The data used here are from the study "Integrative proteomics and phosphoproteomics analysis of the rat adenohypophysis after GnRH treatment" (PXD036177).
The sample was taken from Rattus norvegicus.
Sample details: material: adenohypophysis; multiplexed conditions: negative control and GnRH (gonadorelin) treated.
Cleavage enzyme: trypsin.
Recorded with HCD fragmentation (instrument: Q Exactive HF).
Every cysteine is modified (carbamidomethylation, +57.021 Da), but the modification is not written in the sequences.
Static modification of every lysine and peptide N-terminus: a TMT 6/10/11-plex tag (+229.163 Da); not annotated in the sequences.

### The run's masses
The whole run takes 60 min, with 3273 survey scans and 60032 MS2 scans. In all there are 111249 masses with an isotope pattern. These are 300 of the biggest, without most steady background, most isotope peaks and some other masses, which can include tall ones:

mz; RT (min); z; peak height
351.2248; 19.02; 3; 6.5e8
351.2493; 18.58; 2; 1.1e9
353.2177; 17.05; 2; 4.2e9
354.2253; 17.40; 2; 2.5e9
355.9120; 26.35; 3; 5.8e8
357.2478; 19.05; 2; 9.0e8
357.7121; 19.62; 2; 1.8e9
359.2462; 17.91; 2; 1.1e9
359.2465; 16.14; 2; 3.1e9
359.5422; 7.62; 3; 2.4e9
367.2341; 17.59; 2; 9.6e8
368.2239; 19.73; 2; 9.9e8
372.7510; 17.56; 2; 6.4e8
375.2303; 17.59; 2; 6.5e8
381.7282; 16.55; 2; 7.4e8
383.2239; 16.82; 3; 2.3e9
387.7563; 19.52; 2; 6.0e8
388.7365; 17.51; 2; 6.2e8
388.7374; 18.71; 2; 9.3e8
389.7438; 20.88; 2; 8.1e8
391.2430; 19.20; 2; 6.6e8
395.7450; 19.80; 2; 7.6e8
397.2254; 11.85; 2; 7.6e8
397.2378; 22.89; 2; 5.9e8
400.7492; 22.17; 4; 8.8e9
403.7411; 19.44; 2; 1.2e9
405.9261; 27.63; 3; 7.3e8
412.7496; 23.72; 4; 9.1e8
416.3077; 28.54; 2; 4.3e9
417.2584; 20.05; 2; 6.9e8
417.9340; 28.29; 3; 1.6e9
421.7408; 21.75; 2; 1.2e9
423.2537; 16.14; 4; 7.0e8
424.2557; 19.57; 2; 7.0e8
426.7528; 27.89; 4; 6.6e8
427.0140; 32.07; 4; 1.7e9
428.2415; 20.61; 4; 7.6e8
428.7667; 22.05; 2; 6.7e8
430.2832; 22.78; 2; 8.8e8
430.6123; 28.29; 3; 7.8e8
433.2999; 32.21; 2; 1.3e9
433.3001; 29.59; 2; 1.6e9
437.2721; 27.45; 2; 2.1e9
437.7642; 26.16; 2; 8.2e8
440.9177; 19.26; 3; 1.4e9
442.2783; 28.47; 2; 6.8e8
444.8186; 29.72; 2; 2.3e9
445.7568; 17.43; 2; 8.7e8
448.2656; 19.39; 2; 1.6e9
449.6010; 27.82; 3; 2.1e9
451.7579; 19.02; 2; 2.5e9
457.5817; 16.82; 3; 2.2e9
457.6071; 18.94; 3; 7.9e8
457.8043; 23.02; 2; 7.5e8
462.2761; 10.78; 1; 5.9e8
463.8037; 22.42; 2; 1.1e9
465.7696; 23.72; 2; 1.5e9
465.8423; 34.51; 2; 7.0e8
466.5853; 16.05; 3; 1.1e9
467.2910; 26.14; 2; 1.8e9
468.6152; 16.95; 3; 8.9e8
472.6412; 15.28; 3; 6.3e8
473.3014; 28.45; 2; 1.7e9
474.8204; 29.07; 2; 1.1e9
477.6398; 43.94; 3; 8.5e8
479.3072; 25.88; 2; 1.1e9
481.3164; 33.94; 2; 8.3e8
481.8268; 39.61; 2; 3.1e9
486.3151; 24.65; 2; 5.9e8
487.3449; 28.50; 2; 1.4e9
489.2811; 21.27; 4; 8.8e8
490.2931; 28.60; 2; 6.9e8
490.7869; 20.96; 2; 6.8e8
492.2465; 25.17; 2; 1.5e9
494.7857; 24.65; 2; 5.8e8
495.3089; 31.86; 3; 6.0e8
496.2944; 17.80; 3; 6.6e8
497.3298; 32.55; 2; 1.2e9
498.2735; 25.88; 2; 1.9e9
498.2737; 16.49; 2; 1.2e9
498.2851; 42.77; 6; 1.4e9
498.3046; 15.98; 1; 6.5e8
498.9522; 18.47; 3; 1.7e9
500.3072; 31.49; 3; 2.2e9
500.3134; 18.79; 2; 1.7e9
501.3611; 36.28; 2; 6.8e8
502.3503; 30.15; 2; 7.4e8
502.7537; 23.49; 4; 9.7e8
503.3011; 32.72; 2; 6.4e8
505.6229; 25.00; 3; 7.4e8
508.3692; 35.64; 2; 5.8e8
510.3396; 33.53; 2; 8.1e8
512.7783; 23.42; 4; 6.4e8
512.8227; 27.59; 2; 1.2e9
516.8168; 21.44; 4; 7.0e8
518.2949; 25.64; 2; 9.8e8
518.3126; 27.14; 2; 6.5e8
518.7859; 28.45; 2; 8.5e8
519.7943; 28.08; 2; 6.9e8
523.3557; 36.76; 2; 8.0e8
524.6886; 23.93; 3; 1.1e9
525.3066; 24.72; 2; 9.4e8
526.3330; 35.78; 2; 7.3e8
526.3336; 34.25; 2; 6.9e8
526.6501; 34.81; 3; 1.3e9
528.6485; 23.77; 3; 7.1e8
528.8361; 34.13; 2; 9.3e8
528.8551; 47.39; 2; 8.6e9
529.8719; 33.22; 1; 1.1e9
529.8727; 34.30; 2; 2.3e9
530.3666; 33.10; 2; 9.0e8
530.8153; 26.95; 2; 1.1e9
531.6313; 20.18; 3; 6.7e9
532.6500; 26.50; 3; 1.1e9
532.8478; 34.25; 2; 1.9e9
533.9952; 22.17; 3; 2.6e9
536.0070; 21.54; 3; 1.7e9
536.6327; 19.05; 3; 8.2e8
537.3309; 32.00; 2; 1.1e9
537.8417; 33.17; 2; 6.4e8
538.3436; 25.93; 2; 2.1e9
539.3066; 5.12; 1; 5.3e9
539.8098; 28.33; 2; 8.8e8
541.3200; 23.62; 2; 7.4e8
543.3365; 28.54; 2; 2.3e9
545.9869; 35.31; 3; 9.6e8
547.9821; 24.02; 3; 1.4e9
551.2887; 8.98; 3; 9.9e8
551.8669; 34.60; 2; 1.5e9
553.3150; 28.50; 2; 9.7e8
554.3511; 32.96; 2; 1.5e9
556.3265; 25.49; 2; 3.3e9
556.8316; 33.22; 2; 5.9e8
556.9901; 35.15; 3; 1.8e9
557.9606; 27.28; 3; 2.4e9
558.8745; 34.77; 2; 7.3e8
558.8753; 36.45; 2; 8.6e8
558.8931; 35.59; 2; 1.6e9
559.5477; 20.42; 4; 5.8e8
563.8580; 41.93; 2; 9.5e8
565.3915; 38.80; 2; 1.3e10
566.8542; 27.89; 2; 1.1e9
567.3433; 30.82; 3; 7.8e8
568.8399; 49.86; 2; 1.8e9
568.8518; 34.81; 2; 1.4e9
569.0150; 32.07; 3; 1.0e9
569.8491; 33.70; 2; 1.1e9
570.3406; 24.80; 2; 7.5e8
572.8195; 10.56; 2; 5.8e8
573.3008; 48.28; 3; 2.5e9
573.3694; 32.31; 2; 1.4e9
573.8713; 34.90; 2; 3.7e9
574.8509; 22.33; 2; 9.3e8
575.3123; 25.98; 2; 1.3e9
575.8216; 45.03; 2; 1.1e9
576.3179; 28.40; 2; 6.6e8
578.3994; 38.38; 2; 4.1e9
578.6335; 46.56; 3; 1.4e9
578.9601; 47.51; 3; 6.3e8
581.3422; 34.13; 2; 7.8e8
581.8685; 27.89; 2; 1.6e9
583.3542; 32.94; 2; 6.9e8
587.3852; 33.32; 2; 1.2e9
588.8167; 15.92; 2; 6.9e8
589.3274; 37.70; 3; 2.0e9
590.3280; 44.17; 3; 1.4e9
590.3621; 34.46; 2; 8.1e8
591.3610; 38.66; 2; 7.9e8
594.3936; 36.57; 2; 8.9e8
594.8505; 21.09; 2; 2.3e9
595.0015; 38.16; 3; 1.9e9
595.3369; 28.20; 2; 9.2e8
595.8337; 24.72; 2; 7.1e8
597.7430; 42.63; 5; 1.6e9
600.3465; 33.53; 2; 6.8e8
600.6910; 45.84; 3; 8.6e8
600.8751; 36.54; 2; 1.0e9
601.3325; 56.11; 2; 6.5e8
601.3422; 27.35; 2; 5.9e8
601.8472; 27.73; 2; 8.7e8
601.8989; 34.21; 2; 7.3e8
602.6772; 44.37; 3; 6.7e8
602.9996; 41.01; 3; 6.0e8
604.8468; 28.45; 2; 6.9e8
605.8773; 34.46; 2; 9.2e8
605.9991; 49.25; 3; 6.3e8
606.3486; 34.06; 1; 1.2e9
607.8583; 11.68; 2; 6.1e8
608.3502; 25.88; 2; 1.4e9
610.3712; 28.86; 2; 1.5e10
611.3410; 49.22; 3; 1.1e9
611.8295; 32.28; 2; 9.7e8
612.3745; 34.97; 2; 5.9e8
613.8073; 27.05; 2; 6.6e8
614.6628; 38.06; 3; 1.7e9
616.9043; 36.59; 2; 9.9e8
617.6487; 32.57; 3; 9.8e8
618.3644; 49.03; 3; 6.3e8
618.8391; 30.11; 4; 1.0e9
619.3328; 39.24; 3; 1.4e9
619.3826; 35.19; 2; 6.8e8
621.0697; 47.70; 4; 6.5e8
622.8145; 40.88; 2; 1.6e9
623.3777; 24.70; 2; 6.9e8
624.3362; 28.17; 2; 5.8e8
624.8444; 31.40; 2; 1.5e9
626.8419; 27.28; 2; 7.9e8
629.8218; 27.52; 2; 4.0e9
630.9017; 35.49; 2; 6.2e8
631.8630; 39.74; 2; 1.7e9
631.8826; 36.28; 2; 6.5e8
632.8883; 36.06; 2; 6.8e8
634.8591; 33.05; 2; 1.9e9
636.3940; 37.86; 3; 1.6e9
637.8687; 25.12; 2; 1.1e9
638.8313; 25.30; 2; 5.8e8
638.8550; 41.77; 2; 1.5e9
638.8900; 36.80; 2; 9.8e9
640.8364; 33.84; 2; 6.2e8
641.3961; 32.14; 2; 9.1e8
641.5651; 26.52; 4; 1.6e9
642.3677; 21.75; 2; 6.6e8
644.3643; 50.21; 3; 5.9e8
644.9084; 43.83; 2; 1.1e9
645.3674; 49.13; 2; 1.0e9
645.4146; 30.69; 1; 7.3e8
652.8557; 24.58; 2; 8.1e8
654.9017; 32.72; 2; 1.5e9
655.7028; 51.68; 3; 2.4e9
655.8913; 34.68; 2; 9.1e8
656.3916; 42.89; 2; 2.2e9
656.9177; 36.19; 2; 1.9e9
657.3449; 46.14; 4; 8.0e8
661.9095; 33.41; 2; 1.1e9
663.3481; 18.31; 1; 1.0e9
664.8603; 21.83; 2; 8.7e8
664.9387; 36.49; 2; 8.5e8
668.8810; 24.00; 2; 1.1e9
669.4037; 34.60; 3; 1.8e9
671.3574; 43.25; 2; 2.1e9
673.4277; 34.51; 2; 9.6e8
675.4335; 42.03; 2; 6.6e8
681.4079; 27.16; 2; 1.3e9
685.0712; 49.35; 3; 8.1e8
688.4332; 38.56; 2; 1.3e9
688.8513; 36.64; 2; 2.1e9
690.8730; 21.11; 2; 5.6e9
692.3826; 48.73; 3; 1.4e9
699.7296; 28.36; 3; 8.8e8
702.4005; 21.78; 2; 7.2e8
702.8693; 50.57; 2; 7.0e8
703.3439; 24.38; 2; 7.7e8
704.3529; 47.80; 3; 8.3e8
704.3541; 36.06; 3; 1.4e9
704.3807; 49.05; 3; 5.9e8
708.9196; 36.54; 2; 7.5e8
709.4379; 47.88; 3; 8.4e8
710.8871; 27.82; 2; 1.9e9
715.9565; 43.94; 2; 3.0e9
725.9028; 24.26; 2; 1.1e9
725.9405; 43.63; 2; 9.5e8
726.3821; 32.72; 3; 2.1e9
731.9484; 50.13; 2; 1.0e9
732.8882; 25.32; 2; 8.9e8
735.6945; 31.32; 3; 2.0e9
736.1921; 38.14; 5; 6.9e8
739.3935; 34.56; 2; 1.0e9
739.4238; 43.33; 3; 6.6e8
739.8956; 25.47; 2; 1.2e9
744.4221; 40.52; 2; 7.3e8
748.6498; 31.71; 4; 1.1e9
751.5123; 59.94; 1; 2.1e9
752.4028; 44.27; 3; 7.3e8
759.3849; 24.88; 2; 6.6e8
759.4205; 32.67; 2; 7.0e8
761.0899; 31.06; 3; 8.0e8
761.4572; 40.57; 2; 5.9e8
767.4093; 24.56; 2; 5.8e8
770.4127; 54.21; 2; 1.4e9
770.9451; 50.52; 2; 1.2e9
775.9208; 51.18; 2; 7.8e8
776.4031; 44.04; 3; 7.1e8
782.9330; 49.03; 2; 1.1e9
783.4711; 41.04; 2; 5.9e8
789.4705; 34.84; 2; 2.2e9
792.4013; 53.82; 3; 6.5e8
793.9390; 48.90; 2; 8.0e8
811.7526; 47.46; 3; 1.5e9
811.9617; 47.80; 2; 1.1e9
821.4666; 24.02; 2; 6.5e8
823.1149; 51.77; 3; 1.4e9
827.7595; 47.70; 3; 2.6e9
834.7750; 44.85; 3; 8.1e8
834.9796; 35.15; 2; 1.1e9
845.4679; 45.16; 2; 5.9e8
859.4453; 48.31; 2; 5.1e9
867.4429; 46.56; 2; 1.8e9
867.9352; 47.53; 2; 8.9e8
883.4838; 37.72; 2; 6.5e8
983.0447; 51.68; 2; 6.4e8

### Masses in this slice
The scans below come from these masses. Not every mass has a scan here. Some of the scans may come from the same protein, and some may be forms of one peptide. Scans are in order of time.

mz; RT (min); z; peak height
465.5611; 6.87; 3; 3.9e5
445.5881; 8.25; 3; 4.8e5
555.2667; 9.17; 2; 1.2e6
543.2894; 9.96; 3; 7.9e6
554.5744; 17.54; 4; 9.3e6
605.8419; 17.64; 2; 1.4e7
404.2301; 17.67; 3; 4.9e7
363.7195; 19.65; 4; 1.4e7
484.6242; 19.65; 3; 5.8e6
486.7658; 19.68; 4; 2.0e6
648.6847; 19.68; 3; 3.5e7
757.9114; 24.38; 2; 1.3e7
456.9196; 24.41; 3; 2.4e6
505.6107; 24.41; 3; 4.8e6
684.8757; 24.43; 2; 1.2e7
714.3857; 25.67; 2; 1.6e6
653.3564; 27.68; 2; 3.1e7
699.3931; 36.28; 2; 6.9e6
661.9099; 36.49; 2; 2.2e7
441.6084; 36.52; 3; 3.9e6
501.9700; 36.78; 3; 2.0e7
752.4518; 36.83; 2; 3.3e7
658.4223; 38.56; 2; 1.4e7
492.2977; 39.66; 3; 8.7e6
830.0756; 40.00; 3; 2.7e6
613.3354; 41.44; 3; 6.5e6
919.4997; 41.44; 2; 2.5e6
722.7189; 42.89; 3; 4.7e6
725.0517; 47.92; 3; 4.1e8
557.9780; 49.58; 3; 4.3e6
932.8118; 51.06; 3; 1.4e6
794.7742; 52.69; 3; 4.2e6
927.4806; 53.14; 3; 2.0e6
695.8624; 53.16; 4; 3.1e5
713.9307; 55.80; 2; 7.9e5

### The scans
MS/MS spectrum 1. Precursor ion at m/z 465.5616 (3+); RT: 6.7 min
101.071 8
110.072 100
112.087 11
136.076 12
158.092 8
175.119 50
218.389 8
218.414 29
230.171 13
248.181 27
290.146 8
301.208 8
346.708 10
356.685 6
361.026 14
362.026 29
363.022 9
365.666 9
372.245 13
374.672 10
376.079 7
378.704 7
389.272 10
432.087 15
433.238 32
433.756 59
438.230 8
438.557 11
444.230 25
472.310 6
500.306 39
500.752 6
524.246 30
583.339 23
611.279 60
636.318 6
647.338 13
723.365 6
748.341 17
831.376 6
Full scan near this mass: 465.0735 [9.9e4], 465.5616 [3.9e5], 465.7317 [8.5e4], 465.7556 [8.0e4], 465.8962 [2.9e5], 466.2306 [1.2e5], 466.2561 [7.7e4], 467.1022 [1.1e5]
First choice: AAQM[Oxidation]HSGYQ[Deamidated]R
Certainty: very high, 98%
Not ruled out: none close
From: RNA-binding protein 14 (Rbm14, M0R9Q1)
Identified fragments: imm. H 110.072; y5 611.279; y1 175.119; b3 500.306; y4 524.246; precursor-CH4SO^3 444.230; b4-CH4SO 583.339; y6 748.341; b2 372.245; b4 647.338; intact tag 230.171; imm. Y 136.076; imm. R-NH3 112.087; y6^2 374.672; y6-H2O^2 365.666; y1-NH3 158.092; b1 301.208; imm. Q 101.071; y7-CH4SO 831.376; a3 472.310

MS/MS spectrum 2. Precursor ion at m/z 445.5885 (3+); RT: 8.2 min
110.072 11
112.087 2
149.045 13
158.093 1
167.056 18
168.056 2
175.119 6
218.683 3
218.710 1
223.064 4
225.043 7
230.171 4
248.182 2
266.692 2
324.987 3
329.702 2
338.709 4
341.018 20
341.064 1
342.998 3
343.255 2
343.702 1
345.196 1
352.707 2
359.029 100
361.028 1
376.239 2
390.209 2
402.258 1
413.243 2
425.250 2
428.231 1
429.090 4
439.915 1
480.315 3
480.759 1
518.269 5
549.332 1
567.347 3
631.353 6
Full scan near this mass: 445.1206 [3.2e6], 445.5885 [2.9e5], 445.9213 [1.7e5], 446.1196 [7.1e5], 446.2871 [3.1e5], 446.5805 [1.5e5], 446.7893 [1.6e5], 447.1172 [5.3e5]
First choice: LHSHLQSQR
Certainty: very high, 99%
Not ruled out: none close
From: Bromodomain and PHD finger containing, 3 (Brpf3, A0A8I6AAK8)
Identified fragments: imm. H 110.072; y5 631.353; y1 175.119; y4 518.269; intact tag 230.171; b3 567.347; b2 480.315; y3 390.209; b4^2 352.707; imm. R-NH3 112.087; b1 343.255; b3-H2O 549.332; y7^2 428.231; y1-NH3 158.093; b4-H2O^2 343.702; precursor-NH3^3 439.915

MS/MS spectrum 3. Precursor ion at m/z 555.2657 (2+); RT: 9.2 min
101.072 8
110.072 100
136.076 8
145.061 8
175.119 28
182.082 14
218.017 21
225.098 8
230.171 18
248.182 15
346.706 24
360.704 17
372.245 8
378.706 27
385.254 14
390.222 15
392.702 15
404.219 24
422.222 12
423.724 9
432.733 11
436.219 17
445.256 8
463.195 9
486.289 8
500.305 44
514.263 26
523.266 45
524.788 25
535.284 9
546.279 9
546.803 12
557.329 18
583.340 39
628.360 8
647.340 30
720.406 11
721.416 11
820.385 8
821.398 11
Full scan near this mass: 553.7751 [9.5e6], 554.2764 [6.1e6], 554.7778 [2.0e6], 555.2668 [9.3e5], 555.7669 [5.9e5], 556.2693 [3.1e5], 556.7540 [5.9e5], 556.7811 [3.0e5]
Compared with scan 1, this peptide measures about 285.15 Da lighter. The peaks in common include that scan's b2, b3 and b4. Shifted by that mass: that scan's y6 to 463.195 (y4 here).
First choice: AAQM[Oxidation]HSGY
Certainty: very high, 99%
Not ruled out: none close
From: RNA-binding protein 14 (Rbm14, M0R9Q1)
Identified fragments: imm. H 110.072; precursor-CH4SO^2 523.266; b3 500.305; b4-CH4SO 583.340; b4 647.340; intact tag 230.171; b6^2 436.219; b5^2 392.702; y1 182.082; b5-CH4SO 720.406; y4 463.195; imm. Y 136.076; b2 372.245; imm. Q 101.072

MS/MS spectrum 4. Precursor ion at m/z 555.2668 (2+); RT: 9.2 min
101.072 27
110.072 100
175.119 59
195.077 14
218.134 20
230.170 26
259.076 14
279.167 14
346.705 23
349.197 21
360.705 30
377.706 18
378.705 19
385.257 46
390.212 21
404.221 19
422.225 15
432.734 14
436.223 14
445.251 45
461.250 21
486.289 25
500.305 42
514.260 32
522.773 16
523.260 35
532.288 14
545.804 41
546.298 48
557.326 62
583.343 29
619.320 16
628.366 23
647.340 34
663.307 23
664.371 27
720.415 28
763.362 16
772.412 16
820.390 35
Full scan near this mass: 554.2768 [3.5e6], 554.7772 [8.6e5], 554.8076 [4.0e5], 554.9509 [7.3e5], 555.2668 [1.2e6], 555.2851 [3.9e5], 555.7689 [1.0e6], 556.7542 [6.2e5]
First choice: not identified

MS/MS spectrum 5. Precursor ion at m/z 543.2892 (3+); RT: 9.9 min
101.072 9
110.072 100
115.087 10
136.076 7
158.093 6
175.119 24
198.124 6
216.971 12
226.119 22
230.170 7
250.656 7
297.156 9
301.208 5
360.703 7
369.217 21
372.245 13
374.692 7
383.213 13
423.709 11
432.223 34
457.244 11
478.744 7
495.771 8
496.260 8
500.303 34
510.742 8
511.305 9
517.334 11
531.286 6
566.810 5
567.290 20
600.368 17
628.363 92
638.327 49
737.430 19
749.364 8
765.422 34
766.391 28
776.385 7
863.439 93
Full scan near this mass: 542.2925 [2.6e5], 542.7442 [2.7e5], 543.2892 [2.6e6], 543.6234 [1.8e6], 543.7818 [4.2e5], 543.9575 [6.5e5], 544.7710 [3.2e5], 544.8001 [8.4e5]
First choice: AAQQHPQAAASYR
Certainty: very high, 99%
Not ruled out: none close
From: RNA-binding protein 14 (Rbm14, M0R9Q1)
Identified fragments: imm. H 110.072; y8 863.439; b4 628.363; y6 638.327; b5 765.422; b3 500.303; y8^2 432.223; y7 766.391; y1 175.119; int. PQ 226.119; y5 567.290; a5 737.430; a4 600.368; b5^2 383.213; b2 372.245; y8-NH3^2 423.709; imm. Q 101.072; int. PQA 297.156; y7-NH3 749.364; b7^2 495.771; y7-H2O^2 374.692; imm. Y 136.076; intact tag 230.170; b8^2 531.286; y1-NH3 158.093; int. PQ-CO 198.124; b1 301.208; b9^2 566.810

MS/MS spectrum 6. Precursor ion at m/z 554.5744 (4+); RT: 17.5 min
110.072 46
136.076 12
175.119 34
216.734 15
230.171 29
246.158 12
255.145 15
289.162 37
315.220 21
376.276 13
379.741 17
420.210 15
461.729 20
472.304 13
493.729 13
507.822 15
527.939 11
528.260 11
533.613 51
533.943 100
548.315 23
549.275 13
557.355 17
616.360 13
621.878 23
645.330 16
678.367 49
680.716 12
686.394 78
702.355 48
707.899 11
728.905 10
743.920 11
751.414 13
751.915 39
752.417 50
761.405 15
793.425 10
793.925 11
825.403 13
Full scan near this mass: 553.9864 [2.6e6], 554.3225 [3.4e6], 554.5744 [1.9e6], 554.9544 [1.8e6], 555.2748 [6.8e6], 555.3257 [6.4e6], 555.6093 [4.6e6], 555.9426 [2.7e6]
First choice: no peptide assigned

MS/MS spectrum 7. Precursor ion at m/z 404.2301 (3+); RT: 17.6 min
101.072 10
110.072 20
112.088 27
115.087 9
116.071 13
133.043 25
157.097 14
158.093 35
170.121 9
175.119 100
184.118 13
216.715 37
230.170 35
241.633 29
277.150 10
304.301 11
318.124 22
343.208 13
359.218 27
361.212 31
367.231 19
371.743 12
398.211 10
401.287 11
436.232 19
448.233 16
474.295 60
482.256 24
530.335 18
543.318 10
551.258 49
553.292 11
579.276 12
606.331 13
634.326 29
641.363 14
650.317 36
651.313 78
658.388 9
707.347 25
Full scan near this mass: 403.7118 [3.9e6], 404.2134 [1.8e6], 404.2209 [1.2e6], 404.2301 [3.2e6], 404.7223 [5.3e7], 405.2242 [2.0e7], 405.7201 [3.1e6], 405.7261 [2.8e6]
First choice: HDAQEILR
Certainty: very high, 99%
Not ruled out: none close
From: Small G protein signaling modulator 2 (Sgsm2, A0A0U1RS33)
Identified fragments: y1 175.119; intact tag 230.170; y1-NH3 158.093; b2^2 241.633; imm. R-NH3 112.088; b2 482.256; imm. H 110.072; b1 367.231; y4 530.335; y5-NH3 641.363; b1^2 184.118; y3 401.287; b3 553.292; b3^2 277.150; imm. Q 101.072; y5 658.388

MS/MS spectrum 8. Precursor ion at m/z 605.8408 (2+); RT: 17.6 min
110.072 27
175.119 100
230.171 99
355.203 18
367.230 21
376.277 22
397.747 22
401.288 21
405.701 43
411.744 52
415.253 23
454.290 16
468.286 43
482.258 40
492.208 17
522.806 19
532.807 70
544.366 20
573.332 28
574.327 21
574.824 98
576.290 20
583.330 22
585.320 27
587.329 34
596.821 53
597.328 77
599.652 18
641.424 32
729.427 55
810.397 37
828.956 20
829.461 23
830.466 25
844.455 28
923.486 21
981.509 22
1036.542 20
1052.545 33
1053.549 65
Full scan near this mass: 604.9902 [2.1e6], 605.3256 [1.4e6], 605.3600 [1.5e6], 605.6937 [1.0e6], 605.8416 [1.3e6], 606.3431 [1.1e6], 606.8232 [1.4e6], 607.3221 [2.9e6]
The same neutral mass as scan 7, in a different charge state and at about the same time. Shared peaks include scan 7's b1, b2, y1 and y3.
First choice: HDAQEILR
Certainty: very high, 99%
Not ruled out: none close
From: Small G protein signaling modulator 2 (Sgsm2, A0A0U1RS33)
Identified fragments: y1 175.119; intact tag 230.171; precursor-NH3^2 597.328; y6 729.427; b5^2 405.701; b2 482.258; b5 810.397; y7 844.455; imm. H 110.072; b6 923.486; b1 367.230; y3 401.288

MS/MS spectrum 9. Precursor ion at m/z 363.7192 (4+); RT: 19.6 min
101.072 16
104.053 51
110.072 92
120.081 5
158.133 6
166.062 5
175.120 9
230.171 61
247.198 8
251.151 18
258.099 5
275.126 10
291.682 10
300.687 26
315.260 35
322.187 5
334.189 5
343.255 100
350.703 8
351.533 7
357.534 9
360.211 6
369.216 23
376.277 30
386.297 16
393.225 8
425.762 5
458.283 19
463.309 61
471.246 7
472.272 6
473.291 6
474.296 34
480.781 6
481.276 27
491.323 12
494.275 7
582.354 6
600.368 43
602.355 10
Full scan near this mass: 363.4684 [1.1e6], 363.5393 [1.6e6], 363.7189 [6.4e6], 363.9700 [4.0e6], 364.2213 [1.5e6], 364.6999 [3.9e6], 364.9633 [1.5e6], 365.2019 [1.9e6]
First choice: LLQMHSHK
Certainty: high, 85%
Not ruled out: other [very low, 15%]
From: Potassium voltage-gated channel subfamily Q member 3 (Kcnq3, A0A0H2UI30)
Identified fragments: b1 343.255; imm. H 110.072; intact tag 230.171; imm. M 104.053; y3 600.368; a1 315.260; y1 376.277; y3^2 300.687; y4^2 369.216; imm. Q 101.072; y3-H2O^2 291.682; y4-H2O^2 360.211; y3-H2O 582.354

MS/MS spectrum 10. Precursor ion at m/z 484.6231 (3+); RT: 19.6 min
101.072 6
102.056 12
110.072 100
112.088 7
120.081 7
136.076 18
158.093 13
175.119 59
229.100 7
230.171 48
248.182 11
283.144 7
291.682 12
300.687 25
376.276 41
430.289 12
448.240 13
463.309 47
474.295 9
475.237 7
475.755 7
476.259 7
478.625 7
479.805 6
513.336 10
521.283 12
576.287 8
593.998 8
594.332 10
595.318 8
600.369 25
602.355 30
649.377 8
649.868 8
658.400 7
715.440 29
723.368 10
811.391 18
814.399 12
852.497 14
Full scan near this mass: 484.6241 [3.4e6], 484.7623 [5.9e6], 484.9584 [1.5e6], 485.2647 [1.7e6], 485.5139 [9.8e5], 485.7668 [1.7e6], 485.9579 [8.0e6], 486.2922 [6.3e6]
The same neutral mass as scan 9, in a different charge state and at about the same time. Recurring here: scan 9's y1, y3 and y3^2.
First choice: LLQMHSHK
Certainty: high, 95%
Not ruled out: none close
From: Potassium voltage-gated channel subfamily Q member 3 (Kcnq3, A0A0H2UI30)
Identified fragments: imm. H 110.072; intact tag 230.171; y1 376.276; b4 715.440; y3 600.369; y3^2 300.687; b5 852.497; y3-H2O^2 291.682; y2 513.336; precursor-H2O^3 478.625; imm. Q 101.072

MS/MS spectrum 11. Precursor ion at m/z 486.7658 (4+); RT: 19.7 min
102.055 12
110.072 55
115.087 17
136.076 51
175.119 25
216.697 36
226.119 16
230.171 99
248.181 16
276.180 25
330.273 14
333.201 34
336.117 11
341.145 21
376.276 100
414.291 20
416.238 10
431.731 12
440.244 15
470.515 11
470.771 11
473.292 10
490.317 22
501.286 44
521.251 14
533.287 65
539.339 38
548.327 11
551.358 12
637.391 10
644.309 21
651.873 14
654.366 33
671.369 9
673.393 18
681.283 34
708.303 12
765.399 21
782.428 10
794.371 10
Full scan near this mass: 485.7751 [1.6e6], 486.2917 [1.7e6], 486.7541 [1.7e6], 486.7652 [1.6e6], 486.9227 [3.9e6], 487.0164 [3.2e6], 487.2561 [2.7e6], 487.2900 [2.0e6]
First choice: M[Oxidation]SEDKPQDYK
Certainty: very high, 99%
Not ruled out: none close
From: Catenin beta-1 (Ctnnb1, Q9WU82)
Identified fragments: y1 376.276; intact tag 230.171; b5^2 533.287; imm. Y 136.076; y2 539.339; y3 654.366; b4-CH4SO 644.309; y4-NH3 765.399; int. PQD 341.145; y5^2 440.244; b4 708.303; imm. E 102.055; y5-NH3^2 431.731; y4 782.428

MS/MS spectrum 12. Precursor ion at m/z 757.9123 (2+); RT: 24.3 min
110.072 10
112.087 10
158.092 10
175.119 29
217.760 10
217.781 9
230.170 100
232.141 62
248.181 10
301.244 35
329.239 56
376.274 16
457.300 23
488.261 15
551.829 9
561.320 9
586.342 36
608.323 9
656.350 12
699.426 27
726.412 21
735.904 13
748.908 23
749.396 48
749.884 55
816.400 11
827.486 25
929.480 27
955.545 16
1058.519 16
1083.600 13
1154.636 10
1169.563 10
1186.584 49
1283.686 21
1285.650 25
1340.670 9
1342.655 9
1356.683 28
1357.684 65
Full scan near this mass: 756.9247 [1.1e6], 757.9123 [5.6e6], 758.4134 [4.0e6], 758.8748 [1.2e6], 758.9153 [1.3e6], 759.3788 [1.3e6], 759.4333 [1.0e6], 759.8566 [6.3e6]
First choice: VQELQQQAEGR
Certainty: very high, 99%
Not ruled out: none close
From: Small G protein signaling modulator 2 (Sgsm2, A0A0U1RS33)
Identified fragments: intact tag 230.170; y2 232.141; b1 329.239; y10 1186.584; precursor-NH3^2 749.396; b3 586.342; a1 301.244; y1 175.119; b4 699.426; y8 929.480; b5 827.486; b2 457.300; precursor-H2O^2 748.908; b9 1283.686; y9 1058.519; b6 955.545; b7 1083.600; y7 816.400; y1-NH3 158.092; imm. R-NH3 112.087; y10-NH3 1169.563; b8 1154.636

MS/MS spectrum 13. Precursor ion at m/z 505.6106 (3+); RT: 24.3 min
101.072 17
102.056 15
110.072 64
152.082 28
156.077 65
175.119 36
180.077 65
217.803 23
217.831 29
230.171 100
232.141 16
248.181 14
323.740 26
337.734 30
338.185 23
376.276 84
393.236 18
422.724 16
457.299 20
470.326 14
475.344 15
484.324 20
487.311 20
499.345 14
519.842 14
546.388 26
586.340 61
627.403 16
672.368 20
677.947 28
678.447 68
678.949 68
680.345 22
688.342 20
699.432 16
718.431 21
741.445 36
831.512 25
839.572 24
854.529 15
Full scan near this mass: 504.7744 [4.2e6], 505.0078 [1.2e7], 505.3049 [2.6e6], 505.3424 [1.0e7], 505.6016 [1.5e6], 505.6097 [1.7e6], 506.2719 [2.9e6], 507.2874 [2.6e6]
The same neutral mass as scan 12, at another charge and at about the same time. The peaks in common include scan 12's b2, b3, b4, y1 and y2.
First choice: VQELQQQAEGR
Certainty: high, 90%
Not ruled out: none close
From: Small G protein signaling modulator 2 (Sgsm2, A0A0U1RS33)
Identified fragments: intact tag 230.171; b3 586.340; y1 175.119; y6 688.342; b2 457.299; imm. Q 101.072; b4 699.432; y2 232.141; imm. E 102.056

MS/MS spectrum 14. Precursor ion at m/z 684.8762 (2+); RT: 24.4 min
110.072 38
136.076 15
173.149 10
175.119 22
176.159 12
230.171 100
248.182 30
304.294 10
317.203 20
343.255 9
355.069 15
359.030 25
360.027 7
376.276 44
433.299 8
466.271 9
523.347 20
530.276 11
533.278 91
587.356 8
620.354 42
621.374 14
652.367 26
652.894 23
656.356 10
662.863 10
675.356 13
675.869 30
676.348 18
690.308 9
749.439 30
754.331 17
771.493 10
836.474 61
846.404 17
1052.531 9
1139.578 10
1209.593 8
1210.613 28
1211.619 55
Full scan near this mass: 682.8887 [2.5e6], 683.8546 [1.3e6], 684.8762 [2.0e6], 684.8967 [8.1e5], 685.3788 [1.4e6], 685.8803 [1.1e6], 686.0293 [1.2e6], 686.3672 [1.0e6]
First choice: STDSPEFK
Certainty: very high, 99%
Not ruled out: none close
From: Coiled-coil and C2 domain-containing protein 1A (Cc2d1a, Q66HA5)
Identified fragments: intact tag 230.171; b3 533.278; y5 836.474; y1 376.276; precursor-H2O^2 675.869; y4 749.439; b1 317.203; y2 523.347; b6 846.404

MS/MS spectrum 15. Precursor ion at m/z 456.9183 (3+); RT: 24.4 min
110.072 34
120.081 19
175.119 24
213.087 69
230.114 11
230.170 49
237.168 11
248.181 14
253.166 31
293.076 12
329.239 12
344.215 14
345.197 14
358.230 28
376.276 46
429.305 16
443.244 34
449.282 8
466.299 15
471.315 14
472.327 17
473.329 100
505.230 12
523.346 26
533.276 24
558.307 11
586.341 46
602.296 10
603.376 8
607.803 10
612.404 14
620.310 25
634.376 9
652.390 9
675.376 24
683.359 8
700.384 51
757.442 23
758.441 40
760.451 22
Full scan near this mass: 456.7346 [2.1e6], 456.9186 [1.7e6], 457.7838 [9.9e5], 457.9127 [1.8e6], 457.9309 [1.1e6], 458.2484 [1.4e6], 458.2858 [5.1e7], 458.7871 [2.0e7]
Same neutral mass as scan 14, in a different charge state and at about the same time. Shared peaks include scan 14's b3, y1 and y2.
First choice: STDSPEFK
Certainty: very high, 99%
Not ruled out: none close
From: Coiled-coil and C2 domain-containing protein 1A (Cc2d1a, Q66HA5)
Identified fragments: intact tag 230.170; y1 376.276; y2 523.346; b4 620.310; b3 533.276; imm. F 120.081; b4-H2O 602.296; y3 652.390; y3-H2O 634.376

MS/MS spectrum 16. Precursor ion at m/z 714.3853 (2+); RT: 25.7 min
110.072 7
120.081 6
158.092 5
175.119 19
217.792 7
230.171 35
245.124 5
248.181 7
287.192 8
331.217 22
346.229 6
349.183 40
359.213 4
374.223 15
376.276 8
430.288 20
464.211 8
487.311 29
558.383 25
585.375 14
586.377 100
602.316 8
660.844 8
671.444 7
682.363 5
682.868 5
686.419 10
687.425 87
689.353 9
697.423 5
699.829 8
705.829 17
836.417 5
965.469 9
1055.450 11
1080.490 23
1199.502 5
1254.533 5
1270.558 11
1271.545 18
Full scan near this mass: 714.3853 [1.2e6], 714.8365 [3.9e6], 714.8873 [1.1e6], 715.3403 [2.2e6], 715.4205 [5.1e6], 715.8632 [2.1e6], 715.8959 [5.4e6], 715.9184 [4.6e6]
First choice: EQYAAMEK
Certainty: low, 60%
Not ruled out: TRQAAEGYFR [very low, 20%]; other [very low, 20%]
Another sequence also explains some of the peaks.
From: Biogenesis of lysosome-related organelles complex 1 subunit 5 (Bloc1s5, B2GV52), if the peptide is right
Identified fragments under the best match: intact tag 230.171; y2-H2O 487.311; a1 331.217; y1 376.276; b1 359.213

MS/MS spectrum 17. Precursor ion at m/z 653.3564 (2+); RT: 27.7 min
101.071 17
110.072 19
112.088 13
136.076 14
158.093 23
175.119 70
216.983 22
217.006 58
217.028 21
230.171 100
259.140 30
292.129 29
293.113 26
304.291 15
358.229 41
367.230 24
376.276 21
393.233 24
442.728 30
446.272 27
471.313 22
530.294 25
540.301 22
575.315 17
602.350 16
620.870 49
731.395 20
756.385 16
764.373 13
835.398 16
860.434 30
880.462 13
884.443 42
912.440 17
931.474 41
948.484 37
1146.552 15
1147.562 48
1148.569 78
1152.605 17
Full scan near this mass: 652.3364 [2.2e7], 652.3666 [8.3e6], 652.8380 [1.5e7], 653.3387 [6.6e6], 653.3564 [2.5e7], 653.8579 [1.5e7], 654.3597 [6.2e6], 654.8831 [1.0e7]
First choice: QIMEEAVTR
Certainty: very high, 99%
Not ruled out: none close
From: Small G protein signaling modulator 2 (Sgsm2, A0A0U1RS33)
Identified fragments: intact tag 230.171; y1 175.119; b1 358.229; b6 931.474; y8 948.484; y2-NH3 259.140; b5 860.434; y4 446.272; y1-NH3 158.093; b2 471.313; b4 731.395; imm. Q 101.071; y5 575.315; b3 602.350; y7 835.398; imm. R-NH3 112.088

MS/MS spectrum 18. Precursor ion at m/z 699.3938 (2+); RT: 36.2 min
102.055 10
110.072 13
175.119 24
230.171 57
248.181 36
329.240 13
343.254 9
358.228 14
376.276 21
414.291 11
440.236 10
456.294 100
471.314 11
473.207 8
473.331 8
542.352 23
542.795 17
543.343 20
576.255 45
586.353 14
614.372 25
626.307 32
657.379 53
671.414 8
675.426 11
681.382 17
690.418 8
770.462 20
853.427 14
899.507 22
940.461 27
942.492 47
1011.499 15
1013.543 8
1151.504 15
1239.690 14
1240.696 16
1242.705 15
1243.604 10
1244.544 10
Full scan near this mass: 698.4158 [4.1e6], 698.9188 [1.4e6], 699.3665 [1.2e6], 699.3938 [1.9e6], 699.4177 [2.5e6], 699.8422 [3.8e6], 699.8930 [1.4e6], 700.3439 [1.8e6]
First choice: GALAGPMDPALR
Certainty: high, 90%
Not ruled out: none close
From: Histone deacetylase (Hdac5, A0A8I6G4R8)
Identified fragments: y4 456.294; intact tag 230.171; b8 942.492; y1 175.119; b4 542.352; b2 358.228; b3 471.314
Likely interfering peptide: ALQDLENAASGDAAVHQR, charge 3, m/z 699.03; its peaks: b2 414.291; y3 440.236; b4 657.379; y6 681.382; b5 770.462; y8 853.427; b6 899.507; y9 940.461; y10 1011.499; b7 1013.543

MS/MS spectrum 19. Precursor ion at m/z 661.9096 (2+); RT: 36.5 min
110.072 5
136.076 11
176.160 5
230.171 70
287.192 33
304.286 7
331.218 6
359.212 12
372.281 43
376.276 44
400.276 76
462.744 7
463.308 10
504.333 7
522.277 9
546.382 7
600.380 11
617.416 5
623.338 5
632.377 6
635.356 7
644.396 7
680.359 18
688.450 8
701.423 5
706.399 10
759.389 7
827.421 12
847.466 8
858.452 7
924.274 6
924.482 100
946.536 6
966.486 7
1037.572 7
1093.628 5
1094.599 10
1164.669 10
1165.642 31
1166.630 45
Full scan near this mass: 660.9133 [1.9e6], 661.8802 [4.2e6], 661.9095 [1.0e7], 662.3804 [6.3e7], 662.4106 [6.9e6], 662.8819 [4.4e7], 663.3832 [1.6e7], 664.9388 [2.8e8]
First choice: EYLALQK
Certainty: very high, 99%
Not ruled out: none close
From: La-related protein 7 (Larp7, Q5XI01)
Identified fragments: intact tag 230.171; y1 376.276; b1 359.212; imm. Y 136.076; b4 706.399; b2 522.277; y4 688.450; b3 635.356; y2 504.333; a1 331.218; y3 617.416

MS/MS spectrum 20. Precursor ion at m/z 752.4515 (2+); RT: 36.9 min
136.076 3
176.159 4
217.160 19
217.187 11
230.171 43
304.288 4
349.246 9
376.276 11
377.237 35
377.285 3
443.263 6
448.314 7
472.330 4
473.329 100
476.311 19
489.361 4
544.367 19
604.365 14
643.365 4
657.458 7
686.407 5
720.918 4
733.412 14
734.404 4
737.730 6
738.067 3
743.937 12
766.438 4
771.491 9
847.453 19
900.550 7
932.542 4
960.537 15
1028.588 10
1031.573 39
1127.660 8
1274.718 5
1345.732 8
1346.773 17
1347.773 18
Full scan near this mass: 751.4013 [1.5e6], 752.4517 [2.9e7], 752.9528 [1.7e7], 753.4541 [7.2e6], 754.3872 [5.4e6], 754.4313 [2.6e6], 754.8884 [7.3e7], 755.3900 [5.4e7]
First choice: FVQENLAPK
Certainty: very high, 99%
Not ruled out: none close
From: Isovaleryl-CoA dehydrogenase, mitochondrial (Ivd, P12007)
Identified fragments: y2 473.329; intact tag 230.171; b7 1031.573; b1 377.237; b2 476.311; y3 544.367; b5 847.453; b6 960.537; b4 733.412; b3 604.365; precursor-NH3^2 743.937; y1 376.276; y7 1028.588; y5 771.491; a1 349.246; y8 1127.660; y6 900.550; a2 448.314; y4 657.458; a6 932.542

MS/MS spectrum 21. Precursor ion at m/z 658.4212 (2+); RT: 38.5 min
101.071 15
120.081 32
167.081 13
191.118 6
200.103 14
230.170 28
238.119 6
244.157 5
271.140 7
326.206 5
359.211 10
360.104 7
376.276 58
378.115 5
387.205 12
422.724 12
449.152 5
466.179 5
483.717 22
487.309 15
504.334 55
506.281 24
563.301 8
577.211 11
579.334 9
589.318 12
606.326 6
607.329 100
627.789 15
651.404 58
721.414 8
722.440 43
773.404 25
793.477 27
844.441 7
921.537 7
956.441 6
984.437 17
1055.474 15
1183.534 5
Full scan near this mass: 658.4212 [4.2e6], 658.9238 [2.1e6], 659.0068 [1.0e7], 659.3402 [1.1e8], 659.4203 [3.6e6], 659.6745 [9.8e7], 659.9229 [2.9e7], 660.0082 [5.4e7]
First choice: unidentified

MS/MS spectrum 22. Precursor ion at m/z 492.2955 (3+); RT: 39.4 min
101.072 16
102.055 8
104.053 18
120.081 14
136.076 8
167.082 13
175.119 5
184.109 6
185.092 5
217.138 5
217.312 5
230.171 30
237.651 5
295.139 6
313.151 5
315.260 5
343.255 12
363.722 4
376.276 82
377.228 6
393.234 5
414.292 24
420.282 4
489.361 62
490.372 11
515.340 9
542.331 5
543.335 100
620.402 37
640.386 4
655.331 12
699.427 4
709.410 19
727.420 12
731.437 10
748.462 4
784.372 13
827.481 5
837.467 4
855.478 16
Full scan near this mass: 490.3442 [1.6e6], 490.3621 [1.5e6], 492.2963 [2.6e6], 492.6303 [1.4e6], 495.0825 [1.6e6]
First choice: LAEPSQMLK
Certainty: very high, 99%
Not ruled out: none close
From: Catenin beta-1 (Ctnnb1, Q9WU82)
Identified fragments: b3 543.335; y1 376.276; y2 489.361; y3 620.402; intact tag 230.171; b2 414.292; b5-H2O 709.410; imm. M 104.053; imm. Q 101.072; b6 855.478; int. PS-H2O 167.082; b5 727.420; b1 343.255; y4-NH3 731.437; a3 515.340; imm. E 102.055; int. PSQ-H2O 295.139; a6 827.481; int. PSQ 313.151; a1 315.260; int. PS 185.092; y4 748.462; a5 699.427; b4 640.386; b6-H2O 837.467

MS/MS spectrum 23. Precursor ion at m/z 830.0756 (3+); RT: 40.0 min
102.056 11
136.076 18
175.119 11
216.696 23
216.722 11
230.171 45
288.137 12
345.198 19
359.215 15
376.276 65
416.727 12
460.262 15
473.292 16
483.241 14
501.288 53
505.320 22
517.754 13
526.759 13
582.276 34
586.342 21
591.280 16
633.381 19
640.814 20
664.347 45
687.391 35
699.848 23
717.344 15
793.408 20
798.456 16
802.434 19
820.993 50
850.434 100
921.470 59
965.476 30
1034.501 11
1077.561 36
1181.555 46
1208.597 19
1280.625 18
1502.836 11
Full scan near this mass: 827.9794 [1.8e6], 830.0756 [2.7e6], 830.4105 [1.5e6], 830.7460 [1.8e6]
First choice: AADVTYDSEVMGVAGCQEK
Certainty: very high, 99%
Not ruled out: none close
From: A-kinase anchor protein 12 (Akap12, Q5QD51)
Identified fragments: y1 376.276; y6 921.470; b9 1181.555; intact tag 230.171; y8 1077.561; b5 687.391; b7 965.476; y2 505.320; b4 586.342; y4 793.408; y3 633.381; y9 1208.597; b10 1280.625; imm. Y 136.076; int. VMG 288.137; imm. E 102.056; b8-H2O 1034.501

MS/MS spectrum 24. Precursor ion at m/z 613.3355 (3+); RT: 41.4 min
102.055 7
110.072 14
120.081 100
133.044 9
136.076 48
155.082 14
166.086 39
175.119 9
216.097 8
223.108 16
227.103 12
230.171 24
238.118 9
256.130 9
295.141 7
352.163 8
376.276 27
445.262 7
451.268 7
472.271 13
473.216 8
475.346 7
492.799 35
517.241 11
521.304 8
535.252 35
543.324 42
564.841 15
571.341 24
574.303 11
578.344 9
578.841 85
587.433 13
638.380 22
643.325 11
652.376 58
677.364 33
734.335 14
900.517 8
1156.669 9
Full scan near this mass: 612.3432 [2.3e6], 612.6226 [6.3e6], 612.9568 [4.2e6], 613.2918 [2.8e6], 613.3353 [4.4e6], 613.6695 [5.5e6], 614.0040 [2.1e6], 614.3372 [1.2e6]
First choice: KPGAGDTAFPGTGGF
Certainty: very high, 99%
Not ruled out: none close
From: RNA-binding protein 14 (Rbm14, M0R9Q1)
Identified fragments: imm. F 120.081; b8^2 578.841; b9^2 652.376; b7^2 543.324; y1 166.086; y6 535.252; b6^2 492.799; intact tag 230.171; y2 223.108; int. PG 155.082; b1 587.433; y6-H2O 517.241; int. PGT-H2O 238.118; int. PGT 256.130; b8 1156.669; int. GTG 216.097

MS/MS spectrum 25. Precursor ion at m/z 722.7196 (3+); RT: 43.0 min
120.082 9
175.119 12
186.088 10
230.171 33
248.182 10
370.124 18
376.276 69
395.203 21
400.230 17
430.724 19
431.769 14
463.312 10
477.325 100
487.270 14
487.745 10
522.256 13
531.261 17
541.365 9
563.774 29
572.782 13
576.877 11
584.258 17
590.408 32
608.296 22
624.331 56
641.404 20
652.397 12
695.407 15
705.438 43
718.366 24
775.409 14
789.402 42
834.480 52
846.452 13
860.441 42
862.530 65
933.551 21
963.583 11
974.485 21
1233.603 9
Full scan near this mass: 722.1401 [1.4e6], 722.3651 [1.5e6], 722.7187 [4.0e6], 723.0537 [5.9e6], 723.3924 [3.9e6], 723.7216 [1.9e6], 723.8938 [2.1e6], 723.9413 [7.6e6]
First choice: VEEMAANSTAVEDITK
Certainty: very high, 99%
Not ruled out: none close
From: A-kinase anchor protein 12 (Akap12, Q5QD51)
Identified fragments: y2 477.325; y1 376.276; y5 834.480; y4 705.438; b6 860.441; b5 789.402; intact tag 230.171; y3 590.408; b4 718.366; b7 974.485; y6 933.551; int. AN 186.088; b10 1233.603

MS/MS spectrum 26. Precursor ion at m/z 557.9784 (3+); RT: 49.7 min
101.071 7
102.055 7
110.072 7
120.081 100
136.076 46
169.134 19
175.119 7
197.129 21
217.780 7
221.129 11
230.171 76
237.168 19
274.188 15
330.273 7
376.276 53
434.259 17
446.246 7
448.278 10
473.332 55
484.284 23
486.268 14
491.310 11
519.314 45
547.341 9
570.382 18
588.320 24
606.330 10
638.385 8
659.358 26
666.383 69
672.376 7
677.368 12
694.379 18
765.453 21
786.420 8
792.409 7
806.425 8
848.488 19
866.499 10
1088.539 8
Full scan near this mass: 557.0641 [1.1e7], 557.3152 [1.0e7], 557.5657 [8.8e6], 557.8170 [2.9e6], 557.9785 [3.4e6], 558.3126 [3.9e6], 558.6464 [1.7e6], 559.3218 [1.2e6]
First choice: no peptide assigned

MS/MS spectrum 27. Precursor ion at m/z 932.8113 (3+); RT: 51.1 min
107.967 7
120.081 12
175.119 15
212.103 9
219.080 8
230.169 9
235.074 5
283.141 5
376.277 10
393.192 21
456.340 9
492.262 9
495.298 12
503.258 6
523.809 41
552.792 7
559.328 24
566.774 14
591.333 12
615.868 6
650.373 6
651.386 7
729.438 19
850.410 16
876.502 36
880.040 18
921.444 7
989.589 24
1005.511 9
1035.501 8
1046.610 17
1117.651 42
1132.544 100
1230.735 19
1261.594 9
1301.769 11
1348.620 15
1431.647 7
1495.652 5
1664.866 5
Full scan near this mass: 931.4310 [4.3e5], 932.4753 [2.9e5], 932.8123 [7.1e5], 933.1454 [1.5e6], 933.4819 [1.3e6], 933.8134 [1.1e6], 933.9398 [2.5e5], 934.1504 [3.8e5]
First choice: LISGEFIGALAM[Oxidation]SEPNAGSDVVSMR
Certainty: very high, 99%
Not ruled out: none close
From: Isovaleryl-CoA dehydrogenase, mitochondrial (Ivd, P12007)
Identified fragments: y11 1132.544; b9 1117.651; b6 876.502; b7 989.589; y3 393.192; b5 729.438; b10 1230.735; b8 1046.610; y8 850.410; y13 1348.620; y1 175.119; y11^2 566.774; y5 591.333; imm. F 120.081; b11 1301.769; int. PN 212.103; y12 1261.594; y4 492.262; b2 456.340; intact tag 230.169; y10 1035.501; int. AM[Oxidation] 219.080; y9 921.444; b14 1664.866; y14 1495.652; int. PNA 283.141; int. M[Oxidation]S 235.074

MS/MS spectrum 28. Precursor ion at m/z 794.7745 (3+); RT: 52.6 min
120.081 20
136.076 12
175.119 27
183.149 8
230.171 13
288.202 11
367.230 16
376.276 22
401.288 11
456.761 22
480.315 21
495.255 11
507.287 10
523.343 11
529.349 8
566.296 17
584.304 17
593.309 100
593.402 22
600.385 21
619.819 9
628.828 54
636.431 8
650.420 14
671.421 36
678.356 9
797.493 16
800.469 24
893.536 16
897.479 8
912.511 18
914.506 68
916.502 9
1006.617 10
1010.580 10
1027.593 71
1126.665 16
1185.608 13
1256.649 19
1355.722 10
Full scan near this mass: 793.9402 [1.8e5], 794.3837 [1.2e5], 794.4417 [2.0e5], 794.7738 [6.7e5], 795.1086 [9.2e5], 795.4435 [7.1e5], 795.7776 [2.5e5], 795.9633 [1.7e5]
First choice: HILGFDTGDAVLNEAAQILR
Certainty: very high, 99%
Not ruled out: none close
From: RNA transcription, translation and transport factor protein (Rtraf, Q6QI16)
Identified fragments: b9^2 593.309; y9 1027.593; y8 914.506; b10^2 628.828; y6 671.421; y1 175.119; y7 800.469; b6^2 456.761; b3 593.402; b2 480.315; y5 600.385; imm. F 120.081; b10 1256.649; b6 912.511; b9-H2O^2 584.304; b5 797.493; y10 1126.665; b1 367.230; b4 650.420; intact tag 230.171; b9 1185.608; y2 288.202; y3 401.288; b11 1355.722; b7^2 507.287; b10-H2O^2 619.819; b11^2 678.356; y4 529.349; y8-NH3 897.479

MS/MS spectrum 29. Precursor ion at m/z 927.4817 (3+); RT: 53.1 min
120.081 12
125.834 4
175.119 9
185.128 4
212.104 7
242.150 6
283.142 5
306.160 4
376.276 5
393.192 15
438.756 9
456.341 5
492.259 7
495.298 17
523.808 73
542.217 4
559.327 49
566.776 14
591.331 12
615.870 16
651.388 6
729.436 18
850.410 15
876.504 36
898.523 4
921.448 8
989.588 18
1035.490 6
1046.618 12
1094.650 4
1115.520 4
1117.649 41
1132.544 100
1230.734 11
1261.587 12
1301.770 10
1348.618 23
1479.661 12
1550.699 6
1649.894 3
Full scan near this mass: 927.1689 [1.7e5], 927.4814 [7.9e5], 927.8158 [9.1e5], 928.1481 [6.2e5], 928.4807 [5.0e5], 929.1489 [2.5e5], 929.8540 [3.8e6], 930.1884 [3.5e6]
Against scan 27, the neutral mass is about 15.99 Da lighter. Recurring here: scan 27's y5, y8, y9, y10, y11, y11^2, y12 and y13. Shifted by that mass: scan 27's y14 to 1479.661.
First choice: LISGEFIGALAMSEPNAGSDVVSMR
Certainty: very high, 99%
Not ruled out: none close
From: Isovaleryl-CoA dehydrogenase, mitochondrial (Ivd, P12007)
Identified fragments: y11 1132.544; b9 1117.649; b6 876.504; y13 1348.618; b7 989.588; b5 729.436; y3 393.192; y8 850.410; y11^2 566.776; y5 591.331; b8 1046.618; y14 1479.661; imm. F 120.081; y12 1261.587; b10 1230.734; b11 1301.770; y1 175.119; y9 921.448; int. PN 212.104; y4 492.259; y10 1035.490; y15 1550.699; int. IGA 242.150; b2 456.341; int. PNA 283.142; int. AL 185.128; y2 306.160; y11-NH3 1115.520

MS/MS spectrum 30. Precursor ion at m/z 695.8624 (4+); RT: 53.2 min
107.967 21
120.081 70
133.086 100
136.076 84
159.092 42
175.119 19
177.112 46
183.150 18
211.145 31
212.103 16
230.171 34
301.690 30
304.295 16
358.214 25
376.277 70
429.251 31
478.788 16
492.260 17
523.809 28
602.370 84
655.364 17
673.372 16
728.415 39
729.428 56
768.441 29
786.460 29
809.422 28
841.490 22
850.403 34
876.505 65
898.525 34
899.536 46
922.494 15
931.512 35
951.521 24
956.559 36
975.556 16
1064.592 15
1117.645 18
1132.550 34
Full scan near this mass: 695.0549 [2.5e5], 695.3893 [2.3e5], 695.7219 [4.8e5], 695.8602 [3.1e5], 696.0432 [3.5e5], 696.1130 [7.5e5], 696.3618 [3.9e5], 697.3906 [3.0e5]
The same neutral mass as scan 29, at another charge and at about the same time. Shared peaks include scan 29's b5, b6, b9, y1, y4, y8 and y11.
First choice: LISGEFIGALAMSEPNAGSDVVSMR
Certainty: high, 90%
Not ruled out: none close
From: Isovaleryl-CoA dehydrogenase, mitochondrial (Ivd, P12007)
Identified fragments: imm. F 120.081; b6 876.505; b5 729.428; y11 1132.550; intact tag 230.171; y8 850.403; y1 175.119; b9 1117.645; y4 492.260

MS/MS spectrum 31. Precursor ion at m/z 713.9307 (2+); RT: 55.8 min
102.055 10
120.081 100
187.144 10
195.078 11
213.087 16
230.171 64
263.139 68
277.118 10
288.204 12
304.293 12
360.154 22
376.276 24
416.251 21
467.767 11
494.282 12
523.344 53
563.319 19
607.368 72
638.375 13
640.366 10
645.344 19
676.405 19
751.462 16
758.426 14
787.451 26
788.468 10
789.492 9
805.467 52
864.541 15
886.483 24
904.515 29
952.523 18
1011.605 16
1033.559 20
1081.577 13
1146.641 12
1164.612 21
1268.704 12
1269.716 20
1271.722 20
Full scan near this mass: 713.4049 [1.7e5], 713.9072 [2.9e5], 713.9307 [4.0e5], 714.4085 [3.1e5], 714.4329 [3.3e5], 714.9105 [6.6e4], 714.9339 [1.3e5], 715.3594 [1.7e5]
First choice: WFLLDFK
Certainty: very high, 99%
Not ruled out: none close
From: Small G protein signaling modulator 2 (Sgsm2, A0A0U1RS33)
Identified fragments: imm. F 120.081; intact tag 230.171; y2 523.344; b5 904.515; y1 376.276; b1 416.251; b6-H2O 1033.559; b2 563.319; b3 676.405; y4 751.462; y6 1011.605; y5 864.541; y3 638.375; b4 789.492

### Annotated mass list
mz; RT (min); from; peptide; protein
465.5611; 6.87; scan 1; AAQM[Oxidation]HSGYQ[Deamidated]R; Rbm14
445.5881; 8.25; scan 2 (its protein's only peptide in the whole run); LHSHLQSQR; Brpf3 (rests on one peptide)
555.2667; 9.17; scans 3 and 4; AAQM[Oxidation]HSGY; Rbm14
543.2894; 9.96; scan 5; AAQQHPQAAASYR; Rbm14
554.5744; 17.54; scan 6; unknown; -
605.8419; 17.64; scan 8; HDAQEILR; Sgsm2
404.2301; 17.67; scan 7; HDAQEILR; Sgsm2
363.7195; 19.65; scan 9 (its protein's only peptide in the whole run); LLQMHSHK; Kcnq3 (rests on one peptide)
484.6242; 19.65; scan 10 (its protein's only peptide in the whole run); LLQMHSHK; Kcnq3 (rests on one peptide)
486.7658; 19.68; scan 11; M[Oxidation]SEDKPQDYK; Ctnnb1
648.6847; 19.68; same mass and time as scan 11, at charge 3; M[Oxidation]SEDKPQDYK; Ctnnb1
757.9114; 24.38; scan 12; VQELQQQAEGR; Sgsm2
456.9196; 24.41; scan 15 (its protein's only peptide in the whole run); STDSPEFK; Cc2d1a (rests on one peptide)
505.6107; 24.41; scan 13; VQELQQQAEGR; Sgsm2
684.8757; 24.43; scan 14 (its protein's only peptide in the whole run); STDSPEFK; Cc2d1a (rests on one peptide)
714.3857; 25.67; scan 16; EQYAAMEK (uncertain); Bloc1s5, if the peptide is right
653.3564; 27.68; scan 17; QIMEEAVTR; Sgsm2
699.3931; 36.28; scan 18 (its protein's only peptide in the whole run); GALAGPMDPALR; Hdac5 (rests on one peptide)
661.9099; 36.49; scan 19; EYLALQK; Larp7
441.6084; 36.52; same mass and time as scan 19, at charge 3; EYLALQK; Larp7
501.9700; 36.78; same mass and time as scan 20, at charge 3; FVQENLAPK; Ivd
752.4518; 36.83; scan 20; FVQENLAPK; Ivd
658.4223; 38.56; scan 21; unknown; -
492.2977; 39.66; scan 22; LAEPSQMLK; Ctnnb1
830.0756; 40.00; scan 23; AADVTYDSEVMGVAGCQEK; Akap12
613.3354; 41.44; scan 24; KPGAGDTAFPGTGGF; Rbm14
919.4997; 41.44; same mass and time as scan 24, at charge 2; KPGAGDTAFPGTGGF; Rbm14
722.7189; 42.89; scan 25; VEEMAANSTAVEDITK; Akap12
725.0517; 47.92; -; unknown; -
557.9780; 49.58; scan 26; unknown; -
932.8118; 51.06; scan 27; LISGEFIGALAM[Oxidation]SEPNAGSDVVSMR; Ivd
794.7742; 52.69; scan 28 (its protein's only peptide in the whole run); HILGFDTGDAVLNEAAQILR; Rtraf (rests on one peptide)
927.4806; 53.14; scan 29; LISGEFIGALAMSEPNAGSDVVSMR; Ivd
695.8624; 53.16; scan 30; LISGEFIGALAMSEPNAGSDVVSMR; Ivd
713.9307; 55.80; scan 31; WFLLDFK; Sgsm2

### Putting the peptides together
- Scans 1, 3, 5 and 24: 4 peptides of RNA-binding protein 14 (Rbm14, M0R9Q1). These scans cover residues 167-181, 529-541 and 658-667 of its 669 residues.
- Scans 7, 8, 12, 13, 17 and 31: 4 peptides of Small G protein signaling modulator 2 (Sgsm2, A0A0U1RS33). These scans cover residues 22-30, 89-99, 958-964 and 1027-1034 of its 1050 residues.
- Scans 11 and 22: 2 peptides of Catenin beta-1 (Ctnnb1, Q9WU82). These scans cover residues 125-133 and 662-671 of its 781 residues.
- Scans 20, 27, 29 and 30: 2 peptides of Isovaleryl-CoA dehydrogenase, mitochondrial (Ivd, P12007). These scans cover residues 57-65 and 154-178 of its 424 residues.
- Scans 23 and 25: 2 peptides of A-kinase anchor protein 12 (Akap12, Q5QD51). These scans cover residues 103-118 and 1262-1280 of its 1687 residues.